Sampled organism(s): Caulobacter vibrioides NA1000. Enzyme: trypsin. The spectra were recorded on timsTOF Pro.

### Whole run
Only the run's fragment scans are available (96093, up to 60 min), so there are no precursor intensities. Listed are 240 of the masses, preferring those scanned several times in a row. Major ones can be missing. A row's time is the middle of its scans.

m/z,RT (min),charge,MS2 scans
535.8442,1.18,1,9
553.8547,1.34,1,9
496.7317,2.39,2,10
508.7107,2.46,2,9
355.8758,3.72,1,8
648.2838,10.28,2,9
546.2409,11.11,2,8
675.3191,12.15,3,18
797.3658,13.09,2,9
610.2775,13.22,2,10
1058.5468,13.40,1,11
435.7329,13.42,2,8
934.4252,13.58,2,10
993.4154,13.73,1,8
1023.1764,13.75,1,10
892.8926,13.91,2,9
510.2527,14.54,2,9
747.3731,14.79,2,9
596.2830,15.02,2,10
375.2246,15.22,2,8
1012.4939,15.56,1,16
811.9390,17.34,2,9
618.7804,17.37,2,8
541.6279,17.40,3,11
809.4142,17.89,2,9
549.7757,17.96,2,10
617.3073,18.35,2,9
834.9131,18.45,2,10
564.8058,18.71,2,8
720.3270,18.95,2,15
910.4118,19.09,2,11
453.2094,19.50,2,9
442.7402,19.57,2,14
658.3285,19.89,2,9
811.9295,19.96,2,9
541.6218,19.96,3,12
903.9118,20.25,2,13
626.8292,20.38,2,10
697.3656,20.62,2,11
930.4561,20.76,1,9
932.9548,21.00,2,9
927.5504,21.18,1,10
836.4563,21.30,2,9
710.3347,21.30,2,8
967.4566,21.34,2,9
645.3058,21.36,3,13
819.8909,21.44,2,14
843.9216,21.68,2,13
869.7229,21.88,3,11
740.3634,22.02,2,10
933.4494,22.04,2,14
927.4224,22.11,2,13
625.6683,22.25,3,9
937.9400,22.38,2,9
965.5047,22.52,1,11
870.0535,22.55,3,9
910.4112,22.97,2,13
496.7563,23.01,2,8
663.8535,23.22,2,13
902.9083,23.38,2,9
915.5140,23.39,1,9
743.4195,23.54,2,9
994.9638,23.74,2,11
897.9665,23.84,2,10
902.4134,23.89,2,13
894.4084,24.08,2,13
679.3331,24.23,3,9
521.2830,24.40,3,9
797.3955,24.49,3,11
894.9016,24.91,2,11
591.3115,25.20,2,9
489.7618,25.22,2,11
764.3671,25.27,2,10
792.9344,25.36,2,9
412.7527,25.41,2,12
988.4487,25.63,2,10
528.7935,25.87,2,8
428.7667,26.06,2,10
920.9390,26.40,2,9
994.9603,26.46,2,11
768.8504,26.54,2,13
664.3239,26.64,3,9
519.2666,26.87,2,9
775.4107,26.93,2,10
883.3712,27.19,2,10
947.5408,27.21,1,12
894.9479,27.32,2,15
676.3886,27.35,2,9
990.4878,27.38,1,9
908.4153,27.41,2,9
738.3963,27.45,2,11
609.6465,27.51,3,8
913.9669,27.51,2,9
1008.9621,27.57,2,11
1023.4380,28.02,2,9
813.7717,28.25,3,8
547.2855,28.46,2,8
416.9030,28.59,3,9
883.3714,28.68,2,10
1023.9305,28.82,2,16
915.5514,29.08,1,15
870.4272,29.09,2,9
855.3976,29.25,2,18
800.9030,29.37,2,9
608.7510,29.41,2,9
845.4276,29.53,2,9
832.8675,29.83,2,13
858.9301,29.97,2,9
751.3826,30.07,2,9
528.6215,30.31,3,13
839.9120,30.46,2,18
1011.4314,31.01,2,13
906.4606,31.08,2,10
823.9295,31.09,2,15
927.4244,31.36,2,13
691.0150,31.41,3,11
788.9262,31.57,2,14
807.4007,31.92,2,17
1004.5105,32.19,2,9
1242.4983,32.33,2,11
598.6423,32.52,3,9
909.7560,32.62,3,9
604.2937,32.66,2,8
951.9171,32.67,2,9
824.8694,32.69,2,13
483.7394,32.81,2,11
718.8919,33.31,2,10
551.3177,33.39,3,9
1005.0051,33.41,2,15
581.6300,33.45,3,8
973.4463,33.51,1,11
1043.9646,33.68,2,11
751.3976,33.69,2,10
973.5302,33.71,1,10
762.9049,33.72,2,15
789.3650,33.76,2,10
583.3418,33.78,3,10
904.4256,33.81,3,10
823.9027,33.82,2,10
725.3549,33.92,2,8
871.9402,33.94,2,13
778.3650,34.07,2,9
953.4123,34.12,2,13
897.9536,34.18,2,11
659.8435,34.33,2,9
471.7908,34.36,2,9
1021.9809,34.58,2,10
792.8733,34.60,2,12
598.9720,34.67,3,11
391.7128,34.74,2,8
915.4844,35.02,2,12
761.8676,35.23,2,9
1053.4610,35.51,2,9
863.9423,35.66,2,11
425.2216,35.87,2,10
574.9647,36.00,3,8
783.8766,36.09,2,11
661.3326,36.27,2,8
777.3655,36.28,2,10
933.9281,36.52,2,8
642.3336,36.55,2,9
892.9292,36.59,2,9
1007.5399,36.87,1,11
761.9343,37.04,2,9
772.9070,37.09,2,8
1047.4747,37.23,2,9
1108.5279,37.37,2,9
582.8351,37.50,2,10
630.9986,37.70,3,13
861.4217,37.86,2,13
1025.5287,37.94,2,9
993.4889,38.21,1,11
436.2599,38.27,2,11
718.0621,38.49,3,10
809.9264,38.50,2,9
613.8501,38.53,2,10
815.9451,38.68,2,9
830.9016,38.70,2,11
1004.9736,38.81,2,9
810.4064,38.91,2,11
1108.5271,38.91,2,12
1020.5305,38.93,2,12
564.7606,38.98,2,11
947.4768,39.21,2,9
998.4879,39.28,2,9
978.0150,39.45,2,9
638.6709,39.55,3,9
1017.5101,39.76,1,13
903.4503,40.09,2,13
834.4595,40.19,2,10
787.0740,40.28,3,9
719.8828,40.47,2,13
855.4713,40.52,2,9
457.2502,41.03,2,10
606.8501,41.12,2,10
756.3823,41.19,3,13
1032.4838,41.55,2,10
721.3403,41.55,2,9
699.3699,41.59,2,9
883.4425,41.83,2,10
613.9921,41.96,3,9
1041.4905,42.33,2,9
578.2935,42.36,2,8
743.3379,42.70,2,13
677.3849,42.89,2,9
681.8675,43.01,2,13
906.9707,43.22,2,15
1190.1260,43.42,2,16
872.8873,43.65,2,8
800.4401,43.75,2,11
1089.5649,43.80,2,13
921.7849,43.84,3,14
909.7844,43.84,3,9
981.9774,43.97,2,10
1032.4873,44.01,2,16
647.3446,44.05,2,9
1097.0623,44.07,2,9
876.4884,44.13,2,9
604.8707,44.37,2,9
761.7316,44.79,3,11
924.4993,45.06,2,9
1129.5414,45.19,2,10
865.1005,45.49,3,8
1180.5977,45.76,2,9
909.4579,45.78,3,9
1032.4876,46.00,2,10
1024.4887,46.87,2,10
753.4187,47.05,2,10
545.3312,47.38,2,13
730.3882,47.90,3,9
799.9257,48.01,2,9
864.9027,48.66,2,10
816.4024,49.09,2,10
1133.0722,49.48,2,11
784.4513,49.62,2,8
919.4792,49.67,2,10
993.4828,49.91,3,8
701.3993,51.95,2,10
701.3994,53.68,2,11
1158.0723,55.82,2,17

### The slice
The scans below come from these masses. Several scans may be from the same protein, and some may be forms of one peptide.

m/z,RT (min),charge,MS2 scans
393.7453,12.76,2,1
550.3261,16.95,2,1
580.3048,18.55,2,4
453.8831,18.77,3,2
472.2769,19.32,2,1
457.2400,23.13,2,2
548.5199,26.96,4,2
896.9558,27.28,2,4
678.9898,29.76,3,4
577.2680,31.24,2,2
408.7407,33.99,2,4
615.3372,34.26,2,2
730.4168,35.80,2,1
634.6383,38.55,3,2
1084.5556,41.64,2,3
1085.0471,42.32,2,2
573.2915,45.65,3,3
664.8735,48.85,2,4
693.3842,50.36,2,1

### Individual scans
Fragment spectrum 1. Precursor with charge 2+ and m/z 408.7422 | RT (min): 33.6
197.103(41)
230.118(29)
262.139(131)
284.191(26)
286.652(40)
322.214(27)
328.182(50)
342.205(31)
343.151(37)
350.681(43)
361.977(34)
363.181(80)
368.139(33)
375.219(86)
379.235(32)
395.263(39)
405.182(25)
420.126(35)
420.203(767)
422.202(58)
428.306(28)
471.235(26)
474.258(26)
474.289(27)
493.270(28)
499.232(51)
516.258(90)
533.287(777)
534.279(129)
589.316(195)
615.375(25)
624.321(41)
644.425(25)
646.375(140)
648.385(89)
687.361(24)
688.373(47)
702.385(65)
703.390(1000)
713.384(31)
Peak identities: y3 +MGR = 363.18 | y4 +G = 420.20 | y5 +I = 533.29 | y6 +I = 646.38 | y7 +G = 703.39 | y5-NH3 = 516.26
Proposed peptide: LGIIGMGR
Certainty: confident
Protein: Gluconate 2-dehydrogenase/glyoxylate reductase/hydroxypyruvate reductase (CCNA_03838, A0A0H3CE75)

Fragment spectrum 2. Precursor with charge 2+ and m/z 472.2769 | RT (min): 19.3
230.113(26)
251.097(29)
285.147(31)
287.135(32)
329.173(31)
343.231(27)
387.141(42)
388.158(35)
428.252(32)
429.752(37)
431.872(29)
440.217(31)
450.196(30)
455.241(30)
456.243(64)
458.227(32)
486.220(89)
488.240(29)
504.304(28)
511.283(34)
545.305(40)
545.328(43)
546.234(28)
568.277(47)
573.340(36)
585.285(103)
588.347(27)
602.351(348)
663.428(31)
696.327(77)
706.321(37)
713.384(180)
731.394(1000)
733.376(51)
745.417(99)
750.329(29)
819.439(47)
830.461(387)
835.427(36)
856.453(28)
Peak identities: y5 = 545.33 | y6 +G = 602.35 | y7 +E = 731.39 | y8 +V = 830.46 | y7-H2O = 713.38
Proposed peptide: IVEGAEVVK
Certainty: confident
Protein: Gluconate 2-dehydrogenase/glyoxylate reductase/hydroxypyruvate reductase (CCNA_03838, A0A0H3CE75)

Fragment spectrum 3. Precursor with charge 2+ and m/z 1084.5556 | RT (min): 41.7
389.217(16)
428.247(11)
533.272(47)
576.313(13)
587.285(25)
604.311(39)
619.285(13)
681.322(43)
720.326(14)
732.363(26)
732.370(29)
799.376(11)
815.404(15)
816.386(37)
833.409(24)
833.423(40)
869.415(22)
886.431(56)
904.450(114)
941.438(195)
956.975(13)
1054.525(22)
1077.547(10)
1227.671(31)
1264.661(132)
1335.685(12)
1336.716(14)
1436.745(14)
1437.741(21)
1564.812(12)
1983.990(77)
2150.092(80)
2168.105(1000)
Peak identities: y4 = 389.22 | y6 +YE = 681.32 | y8 +PY = 941.44 | y9 +L = 1054.53 | y11 +PL = 1264.66 | y12 +A = 1335.69 | y13 +T = 1436.75 | y14 +Q = 1564.81 | y17(2+) +YNA = 956.98 | y18 +A = 1983.99 | b5 = 533.27 | b6 +A = 604.31 | b7 +Q = 732.37 | b8 +T = 833.41 | b9 +A = 904.45 | b12 +PLL = 1227.67 | b6-NH3 = 587.29 | b8-H2O = 815.40 | b8-NH3 = 816.39 | b9-H2O = 886.43 | a6 = 576.31 | p = 2168.11 | y13 iso1 = 1437.74
Proposed peptide: LAAYNAQTAPLLPYYEGQGK
Certainty: confident
Protein: Adenylate kinase (adk, B8H4F5)

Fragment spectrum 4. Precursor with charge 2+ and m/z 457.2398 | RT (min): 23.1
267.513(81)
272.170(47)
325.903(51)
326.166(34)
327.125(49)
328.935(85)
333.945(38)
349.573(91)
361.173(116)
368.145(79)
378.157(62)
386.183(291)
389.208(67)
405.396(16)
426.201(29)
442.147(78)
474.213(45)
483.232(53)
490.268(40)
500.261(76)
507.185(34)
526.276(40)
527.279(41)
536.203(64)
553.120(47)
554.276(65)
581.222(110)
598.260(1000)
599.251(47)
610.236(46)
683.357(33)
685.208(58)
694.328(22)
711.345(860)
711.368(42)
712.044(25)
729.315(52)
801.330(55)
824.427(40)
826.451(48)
Peak identities: b3 +RND = 386.18 | b4 +P = 483.23 | b5 +D = 598.26 | b6 +L = 711.35 | b7 +I = 824.43
Proposed peptide: RNDPDLIA
Certainty: confident
Protein: Acetyltransferase (CCNA_00937, A0A0H3C869)

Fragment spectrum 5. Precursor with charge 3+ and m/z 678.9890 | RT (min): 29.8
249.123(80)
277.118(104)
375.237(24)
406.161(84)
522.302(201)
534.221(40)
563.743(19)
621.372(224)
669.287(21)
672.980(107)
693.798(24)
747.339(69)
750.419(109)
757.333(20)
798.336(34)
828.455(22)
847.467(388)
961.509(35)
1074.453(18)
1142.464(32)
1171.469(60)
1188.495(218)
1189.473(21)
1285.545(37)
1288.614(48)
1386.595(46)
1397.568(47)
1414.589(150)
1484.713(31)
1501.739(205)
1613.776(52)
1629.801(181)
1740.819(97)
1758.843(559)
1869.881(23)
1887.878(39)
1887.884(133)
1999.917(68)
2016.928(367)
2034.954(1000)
Peak identities: y3 +VTR = 375.24 | y4 +F = 522.30 | y5 +V = 621.37 | y6 +E = 750.42 | y7 +P = 847.47 | y8 +N = 961.51 | y11 +PDD = 1288.61 | y13 +GR = 1501.74 | y14 +Q = 1629.80 | y15 +E = 1758.84 | y16 +E = 1887.88 | b2 +FE = 277.12 | b3 +E = 406.16 | b4 +Q = 534.22 | b6 +GR = 747.34 | b9 +PDD = 1074.45 | b10 +N = 1188.50 | b11 +P = 1285.55 | b12 +E = 1414.59 | b13(2+) +V = 757.33 | y13-NH3 = 1484.71 | y15-H2O = 1740.82 | y16-H2O = 1869.88 | b10-NH3 = 1171.47 | b12-NH3 = 1397.57 | a2 = 249.12 | a12 = 1386.60 | p-H2O(3+) = 672.98 | p = 2034.95
Proposed peptide: FEEQGRPDDNPEVFVTR
Certainty: confident
Protein: Adenylate kinase (adk, B8H4F5)

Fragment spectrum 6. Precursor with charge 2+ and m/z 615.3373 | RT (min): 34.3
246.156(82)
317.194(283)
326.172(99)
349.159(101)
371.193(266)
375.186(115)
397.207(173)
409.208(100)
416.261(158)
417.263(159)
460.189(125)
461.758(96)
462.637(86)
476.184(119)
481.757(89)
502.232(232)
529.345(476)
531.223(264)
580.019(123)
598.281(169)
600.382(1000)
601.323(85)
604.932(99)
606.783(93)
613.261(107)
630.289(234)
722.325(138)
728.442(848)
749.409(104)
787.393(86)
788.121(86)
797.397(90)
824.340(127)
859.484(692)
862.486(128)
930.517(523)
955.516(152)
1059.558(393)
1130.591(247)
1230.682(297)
Peak identities: y2 +AR = 246.16 | y3 +A = 317.19 | y4 +V = 416.26 | y5 +L = 529.35 | y6 +A = 600.38 | y7 +Q = 728.44 | y8 +M = 859.48 | y9 +A = 930.52 | y10 +E = 1059.56 | y11 +A = 1130.59 | b4 = 371.19 | b5 +M = 502.23 | b6 +Q = 630.29 | b6-NH3 = 613.26 | int. EAMQ = 460.19
Proposed peptide: VAEAMQALVAAR
Certainty: confident
Protein: Uncharacterized protein (CCNA_03325, A0A0H3CBB1)

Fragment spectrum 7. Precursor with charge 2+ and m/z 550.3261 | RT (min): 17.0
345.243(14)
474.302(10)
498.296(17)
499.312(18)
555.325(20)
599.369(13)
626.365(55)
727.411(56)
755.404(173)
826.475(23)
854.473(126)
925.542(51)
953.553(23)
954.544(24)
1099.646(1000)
Peak identities: y3 +VVK = 345.24 | b4 = 498.30 | b5 +G = 555.33 | b6 +A = 626.37 | b7 +E = 755.40 | b8 +V = 854.47 | b9 +V = 953.55 | y9-H2O = 925.54 | a7 = 727.41 | a8 = 826.48 | p = 1099.65
Proposed peptide: RIVEGAEVVK
Certainty: confident
Protein: Gluconate 2-dehydrogenase/glyoxylate reductase/hydroxypyruvate reductase (CCNA_03838, A0A0H3CE75)

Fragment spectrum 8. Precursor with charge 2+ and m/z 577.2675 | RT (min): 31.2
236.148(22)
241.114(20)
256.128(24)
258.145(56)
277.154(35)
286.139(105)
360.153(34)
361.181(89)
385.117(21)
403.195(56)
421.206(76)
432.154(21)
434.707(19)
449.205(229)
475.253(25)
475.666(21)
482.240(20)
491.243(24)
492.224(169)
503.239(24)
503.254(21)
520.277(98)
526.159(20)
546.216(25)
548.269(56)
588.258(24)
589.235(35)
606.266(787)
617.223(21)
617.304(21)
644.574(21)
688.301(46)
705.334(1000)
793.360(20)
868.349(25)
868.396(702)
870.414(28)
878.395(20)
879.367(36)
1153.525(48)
Peak identities: no assignments
Proposed peptide: not identified

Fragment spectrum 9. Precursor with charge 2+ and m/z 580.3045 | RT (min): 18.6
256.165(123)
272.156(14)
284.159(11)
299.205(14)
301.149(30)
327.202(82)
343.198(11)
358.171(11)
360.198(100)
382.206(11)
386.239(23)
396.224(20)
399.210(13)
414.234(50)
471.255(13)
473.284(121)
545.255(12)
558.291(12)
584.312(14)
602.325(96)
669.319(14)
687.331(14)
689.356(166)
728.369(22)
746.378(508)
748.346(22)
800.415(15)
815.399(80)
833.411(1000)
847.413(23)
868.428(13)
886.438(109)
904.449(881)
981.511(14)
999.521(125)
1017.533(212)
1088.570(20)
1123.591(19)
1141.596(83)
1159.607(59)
Peak identities: y3 +GQR = 360.20 | y4 +L = 473.28 | y5 +E = 602.33 | y6 +S = 689.36 | y7 +G = 746.38 | y8 +S = 833.41 | y9 +A = 904.45 | y10 +I = 1017.53 | y11 +A = 1088.57 | b3 +AAI = 256.17 | b4 +A = 327.20 | b5 +S = 414.23 | b6 +G = 471.26 | b7 +S = 558.29 | b8 +E = 687.33 | b9 +L = 800.42 | y5-H2O = 584.31 | y7-H2O = 728.37 | y8-H2O = 815.40 | y9-H2O = 886.44 | y10-H2O = 999.52 | b5-H2O = 396.22 | b8-H2O = 669.32 | a5 = 386.24 | p = 1159.61 | int. AIAS = 343.20
Proposed peptide: AAIASGSELGQR
Certainty: confident
Protein: Adenylate kinase (adk, B8H4F5)

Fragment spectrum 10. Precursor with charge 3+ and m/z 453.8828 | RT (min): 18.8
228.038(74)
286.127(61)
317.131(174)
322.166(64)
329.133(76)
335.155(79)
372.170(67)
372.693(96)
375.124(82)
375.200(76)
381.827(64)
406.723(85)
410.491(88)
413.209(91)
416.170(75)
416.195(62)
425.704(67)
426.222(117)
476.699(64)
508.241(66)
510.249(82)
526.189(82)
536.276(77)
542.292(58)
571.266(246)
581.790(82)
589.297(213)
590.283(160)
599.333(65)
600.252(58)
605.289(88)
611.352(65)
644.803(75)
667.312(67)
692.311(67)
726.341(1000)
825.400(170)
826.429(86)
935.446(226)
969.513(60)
Peak identities: y3 +HNR = 426.22 | y5 +HY = 726.34 | y6 +V = 825.40 | y6(2+) = 413.21 | y9(2+) +GMQ = 571.27 | y10(2+) +F = 644.80 | int. GMQV = 416.20
Proposed peptide: AFGMQVHYHNR
Certainty: confident
Protein: Gluconate 2-dehydrogenase/glyoxylate reductase/hydroxypyruvate reductase (CCNA_03838, A0A0H3CE75)

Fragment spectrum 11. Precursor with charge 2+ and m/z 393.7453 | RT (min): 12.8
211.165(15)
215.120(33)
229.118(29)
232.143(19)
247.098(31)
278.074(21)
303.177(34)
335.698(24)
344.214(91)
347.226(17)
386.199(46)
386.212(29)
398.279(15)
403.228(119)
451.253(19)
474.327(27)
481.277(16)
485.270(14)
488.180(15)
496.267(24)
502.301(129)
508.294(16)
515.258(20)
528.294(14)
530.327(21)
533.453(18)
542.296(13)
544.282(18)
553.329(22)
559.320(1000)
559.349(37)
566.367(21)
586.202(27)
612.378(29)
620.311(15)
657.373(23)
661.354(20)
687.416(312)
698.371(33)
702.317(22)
Peak identities: y3 +LDR = 403.23 | y4 +V = 502.30 | y5 +G = 559.32 | y6 +K = 687.42 | y6(2+) = 344.21 | b6 = 612.38 | y3-NH3 = 386.20 | y4-NH3 = 485.27 | y5-NH3 = 542.30 | y6-NH3(2+) = 335.70 | int. LD = 229.12 | int. KGVL = 398.28
Proposed peptide: VKGVLDR
Certainty: confident
Protein: Adenylate kinase (adk, B8H4F5)

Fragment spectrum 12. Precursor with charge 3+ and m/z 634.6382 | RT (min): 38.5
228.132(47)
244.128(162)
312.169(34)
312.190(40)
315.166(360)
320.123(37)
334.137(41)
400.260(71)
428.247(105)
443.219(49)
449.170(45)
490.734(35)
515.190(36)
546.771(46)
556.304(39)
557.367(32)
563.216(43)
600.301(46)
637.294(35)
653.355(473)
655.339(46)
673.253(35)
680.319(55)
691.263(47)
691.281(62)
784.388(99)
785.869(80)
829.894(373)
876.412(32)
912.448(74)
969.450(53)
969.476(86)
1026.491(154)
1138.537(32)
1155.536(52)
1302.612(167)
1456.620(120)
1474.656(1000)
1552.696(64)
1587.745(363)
Peak identities: no assignments
Proposed peptide: none found
Part of the spectrum fits: SGVAINGFEGGQMPLHMR/3 at m/z 634.31, with b3 = 244.13 | b4 = 315.17 | b5 = 428.25 | y3 = 443.22 | y4 = 556.30 | y5 = 653.36 | y7 = 912.45 | y8 = 969.48 | y9 = 1026.49 | y10 = 1155.54 | y11 = 1302.61

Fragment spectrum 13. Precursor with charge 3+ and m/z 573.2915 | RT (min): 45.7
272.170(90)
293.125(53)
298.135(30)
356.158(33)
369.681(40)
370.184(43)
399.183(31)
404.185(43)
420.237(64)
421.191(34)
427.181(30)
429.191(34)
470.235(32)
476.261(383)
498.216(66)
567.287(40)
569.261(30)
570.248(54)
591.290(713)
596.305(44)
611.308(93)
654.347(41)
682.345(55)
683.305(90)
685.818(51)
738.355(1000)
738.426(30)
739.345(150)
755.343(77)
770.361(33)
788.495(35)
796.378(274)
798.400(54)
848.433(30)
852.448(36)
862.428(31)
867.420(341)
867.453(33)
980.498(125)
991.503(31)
Peak identities: y2 +PR = 272.17 | y4 +GF = 476.26 | y5 +D = 591.29 | y6 +F = 738.36 | y6(2+) = 369.68 | b6 = 611.31 | b7 +A = 682.35 | b9 +GG = 796.38 | b10 +A = 867.42 | b11 +I = 980.50 | a7 = 654.35 | p-H2O(3+) = 567.29 | int. PEAE = 427.18 | int. PEAEA = 498.22
Proposed peptide: LPEAEAAGGAIFDGFPR
Certainty: confident
Protein: Adenylate kinase (adk, B8H4F5)

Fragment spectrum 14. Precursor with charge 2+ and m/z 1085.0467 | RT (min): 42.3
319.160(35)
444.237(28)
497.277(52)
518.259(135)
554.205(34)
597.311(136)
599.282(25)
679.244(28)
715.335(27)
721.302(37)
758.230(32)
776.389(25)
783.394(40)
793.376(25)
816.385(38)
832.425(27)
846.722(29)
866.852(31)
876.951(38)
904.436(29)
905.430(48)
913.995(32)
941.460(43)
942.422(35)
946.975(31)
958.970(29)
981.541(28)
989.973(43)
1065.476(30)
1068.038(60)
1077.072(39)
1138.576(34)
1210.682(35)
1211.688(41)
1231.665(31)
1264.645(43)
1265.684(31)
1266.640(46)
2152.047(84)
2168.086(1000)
Peak identities: y5 = 518.26 | y11 = 1264.65 | y14(2+) +Q(deam)TA = 783.39 | b9 = 905.43 | b7-H2O = 715.34 | b8-H2O = 816.39
Proposed peptide: LAAYNAQ(deam)TAPLLPYYEGQGK
Certainty: unlikely
Runners-up: LAAYN(deam)AQTAPLLPYYEGQGK (unlikely)
The site of the modification is ambiguous.
Protein: Adenylate kinase (adk, B8H4F5), if the peptide is right

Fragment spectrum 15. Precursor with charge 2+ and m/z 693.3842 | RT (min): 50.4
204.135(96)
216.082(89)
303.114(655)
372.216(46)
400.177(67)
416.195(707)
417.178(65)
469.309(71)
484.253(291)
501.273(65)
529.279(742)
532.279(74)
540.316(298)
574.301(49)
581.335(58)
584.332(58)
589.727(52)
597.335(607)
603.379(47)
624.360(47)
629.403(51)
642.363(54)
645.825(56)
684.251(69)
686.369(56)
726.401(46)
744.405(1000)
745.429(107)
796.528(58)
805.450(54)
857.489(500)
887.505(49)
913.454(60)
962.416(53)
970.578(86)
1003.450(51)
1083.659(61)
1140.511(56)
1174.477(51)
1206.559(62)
Peak identities: y2 +GK = 204.14 | y6 = 540.32 | y7 +G = 597.34 | y8 +F = 744.41 | y9 +L = 857.49 | y10 +I = 970.58 | y11 +L = 1083.66 | b2 +(cam)-MN = 303.11 | b3 +L = 416.20 | b4 +I = 529.28 | b5 +L = 642.36 | b5-H2O = 624.36
Proposed peptide: (cam)-MNLILFGPPAAGK
Certainty: likely
Protein: Adenylate kinase (adk, B8H4F5), if the peptide is right

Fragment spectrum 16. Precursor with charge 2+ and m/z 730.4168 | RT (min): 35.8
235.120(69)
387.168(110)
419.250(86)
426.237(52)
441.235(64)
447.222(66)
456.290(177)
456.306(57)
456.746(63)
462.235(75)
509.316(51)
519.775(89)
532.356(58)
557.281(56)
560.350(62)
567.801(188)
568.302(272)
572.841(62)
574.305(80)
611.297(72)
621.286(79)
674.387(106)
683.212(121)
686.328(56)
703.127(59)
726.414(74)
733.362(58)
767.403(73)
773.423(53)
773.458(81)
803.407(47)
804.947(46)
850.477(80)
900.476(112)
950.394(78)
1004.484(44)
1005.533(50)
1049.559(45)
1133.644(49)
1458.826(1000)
Peak identities: y4 = 456.29 | y8 = 900.48 | y10(2+) +PH = 567.80 | b5 = 560.35
Proposed peptide: LVIPHVETDPALR
Certainty: probable
Protein: Acetyltransferase (CCNA_00937, A0A0H3C869)

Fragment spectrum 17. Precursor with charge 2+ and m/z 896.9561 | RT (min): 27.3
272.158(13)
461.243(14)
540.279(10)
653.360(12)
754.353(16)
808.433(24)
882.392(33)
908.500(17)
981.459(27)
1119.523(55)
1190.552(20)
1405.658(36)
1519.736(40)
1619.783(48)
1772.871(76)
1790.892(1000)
Peak identities: no assignments
Proposed peptide: no reliable match

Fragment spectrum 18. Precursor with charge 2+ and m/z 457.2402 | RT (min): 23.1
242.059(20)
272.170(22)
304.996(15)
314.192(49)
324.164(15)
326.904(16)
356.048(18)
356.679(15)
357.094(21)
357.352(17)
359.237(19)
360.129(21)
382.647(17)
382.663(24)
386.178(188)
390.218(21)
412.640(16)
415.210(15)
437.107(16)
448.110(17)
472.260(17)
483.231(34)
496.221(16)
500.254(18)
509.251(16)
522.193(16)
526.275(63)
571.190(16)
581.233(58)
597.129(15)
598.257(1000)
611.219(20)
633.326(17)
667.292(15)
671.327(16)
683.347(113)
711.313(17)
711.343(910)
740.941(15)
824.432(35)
Same precursor as scan 4 and at about the same time. Recurring here: scan 4's b3, b4, b5, b6 and b7.
Peak identities: b3 +RND = 386.18 | b4 +P = 483.23 | b5 +D = 598.26 | b6 +L = 711.34 | b7 +I = 824.43 | b5-NH3 = 581.23 | a6 = 683.35
Proposed peptide: RNDPDLIA
Certainty: confident
Protein: Acetyltransferase (CCNA_00937, A0A0H3C869)

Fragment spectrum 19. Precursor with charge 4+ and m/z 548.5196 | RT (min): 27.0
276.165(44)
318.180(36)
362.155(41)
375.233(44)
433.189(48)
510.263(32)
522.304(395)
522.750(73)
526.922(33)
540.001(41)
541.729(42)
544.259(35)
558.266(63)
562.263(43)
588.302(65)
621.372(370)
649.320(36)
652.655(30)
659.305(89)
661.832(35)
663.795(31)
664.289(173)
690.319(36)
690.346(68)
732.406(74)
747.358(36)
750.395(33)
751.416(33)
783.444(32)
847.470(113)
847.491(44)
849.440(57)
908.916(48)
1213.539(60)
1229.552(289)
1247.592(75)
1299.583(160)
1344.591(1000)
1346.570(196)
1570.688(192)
Compared with scan 5, this peptide measures about 156.10 Da heavier. The peaks in common include scan 5's y3, y4, y5 and y7. Moved by the same mass: scan 5's b3 to 562.26 (b4 here), b4 to 690.32 (b5 here), b10 to 1344.59 (b11 here), b12 to 1570.69 (b13 here).
Peak identities: y2 +TR = 276.17 | y3 +V = 375.23 | y4 +F = 522.30 | y5 +V = 621.37 | y7 +PE = 847.47 | b4 = 562.26 | b5 +Q = 690.32 | b9(2+) = 558.27 | b11 +DN = 1344.59 | b13 +PE = 1570.69 | b15(2+) +VF = 908.92 | y6-H2O = 732.41 | b11-H2O(2+) = 663.80 | b11-NH3(2+) = 664.29 | p-NH3(4+) = 544.26
Proposed peptide: RFEEQGRPDDNPEVFVTR
Certainty: probable
Protein: Adenylate kinase (adk, B8H4F5)

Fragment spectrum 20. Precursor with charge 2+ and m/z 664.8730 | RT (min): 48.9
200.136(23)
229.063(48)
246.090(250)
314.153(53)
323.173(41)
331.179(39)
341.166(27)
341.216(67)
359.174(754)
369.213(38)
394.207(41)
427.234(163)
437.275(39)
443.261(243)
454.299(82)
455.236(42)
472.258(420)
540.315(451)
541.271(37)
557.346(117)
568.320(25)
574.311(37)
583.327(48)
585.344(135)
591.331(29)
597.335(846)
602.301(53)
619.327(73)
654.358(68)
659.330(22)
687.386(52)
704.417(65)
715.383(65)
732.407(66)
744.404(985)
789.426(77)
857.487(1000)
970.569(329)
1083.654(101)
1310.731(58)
Peak identities: y5 = 443.26 | y6 +P = 540.32 | y7 +G = 597.34 | y8 +F = 744.40 | y9 +L = 857.49 | y10 +I = 970.57 | y11 +L = 1083.65 | b2 +MN = 246.09 | b3 +L = 359.17 | b4 +I = 472.26 | b5 +L = 585.34 | b6 +F = 732.41 | b7 +G = 789.43 | b2-NH3 = 229.06 | b3-H2O = 341.17 | b4-NH3 = 455.24 | b5-NH3 = 568.32 | b6-NH3 = 715.38 | a3 = 331.18 | a5 = 557.35 | a6 = 704.42 | int. GPPA = 323.17 | int. NLI = 341.22 | int. PPAAG = 394.21 | int. NLIL = 454.30
Proposed peptide: MNLILFGPPAAGK
Certainty: confident
Protein: Adenylate kinase (adk, B8H4F5)

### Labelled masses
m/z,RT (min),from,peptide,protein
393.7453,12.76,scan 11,VKGVLDR,adk
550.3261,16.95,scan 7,RIVEGAEVVK,Gluconate 2-dehydrogenase/glyoxylate reductase/hydroxypyruvate reductase (A0A0H3CE75)
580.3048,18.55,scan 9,AAIASGSELGQR,adk
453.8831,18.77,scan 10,AFGMQVHYHNR,Gluconate 2-dehydrogenase/glyoxylate reductase/hydroxypyruvate reductase (A0A0H3CE75)
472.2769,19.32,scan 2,IVEGAEVVK,Gluconate 2-dehydrogenase/glyoxylate reductase/hydroxypyruvate reductase (A0A0H3CE75)
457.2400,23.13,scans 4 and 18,RNDPDLIA,Acetyltransferase (A0A0H3C869)
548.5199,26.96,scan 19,RFEEQGRPDDNPEVFVTR,adk
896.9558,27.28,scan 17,unknown,-
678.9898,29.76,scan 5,FEEQGRPDDNPEVFVTR,adk
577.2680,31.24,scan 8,unknown,-
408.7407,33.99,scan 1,LGIIGMGR,Gluconate 2-dehydrogenase/glyoxylate reductase/hydroxypyruvate reductase (A0A0H3CE75)
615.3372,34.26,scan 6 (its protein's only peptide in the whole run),VAEAMQALVAAR,Uncharacterized protein (A0A0H3CBB1) (rests on one peptide)
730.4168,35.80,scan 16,LVIPHVETDPALR,Acetyltransferase (A0A0H3C869)
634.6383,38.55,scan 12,unknown,-
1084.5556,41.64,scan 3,LAAYNAQTAPLLPYYEGQGK,adk
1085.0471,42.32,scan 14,LAAYNAQ(deam)TAPLLPYYEGQGK (only a guess),"adk, if the peptide is right"
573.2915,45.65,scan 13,LPEAEAAGGAIFDGFPR,adk
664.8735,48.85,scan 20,MNLILFGPPAAGK,adk
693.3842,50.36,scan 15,(cam)-MNLILFGPPAAGK (uncertain),"adk, if the peptide is right"

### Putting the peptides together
- Scans 1, 2, 7 and 10: 4 peptides of Gluconate 2-dehydrogenase/glyoxylate reductase/hydroxypyruvate reductase (CCNA_03838, A0A0H3CE75). These scans cover residues 122-131, 153-160 and 171-181 of its 328 residues.
- Scans 3, 5, 9, 11, 13, 19 and 20: 7 peptides of Adenylate kinase (adk, B8H4F5). These scans cover residues 1-13, 37-55, 72-88 and 127-164 of its 191 residues. Scans 14 and 15 may belong here too.
- Scans 4, 16 and 18: 2 peptides of Acetyltransferase (CCNA_00937, A0A0H3C869). These scans cover residues 34-46 and 82-89 of its 89 residues.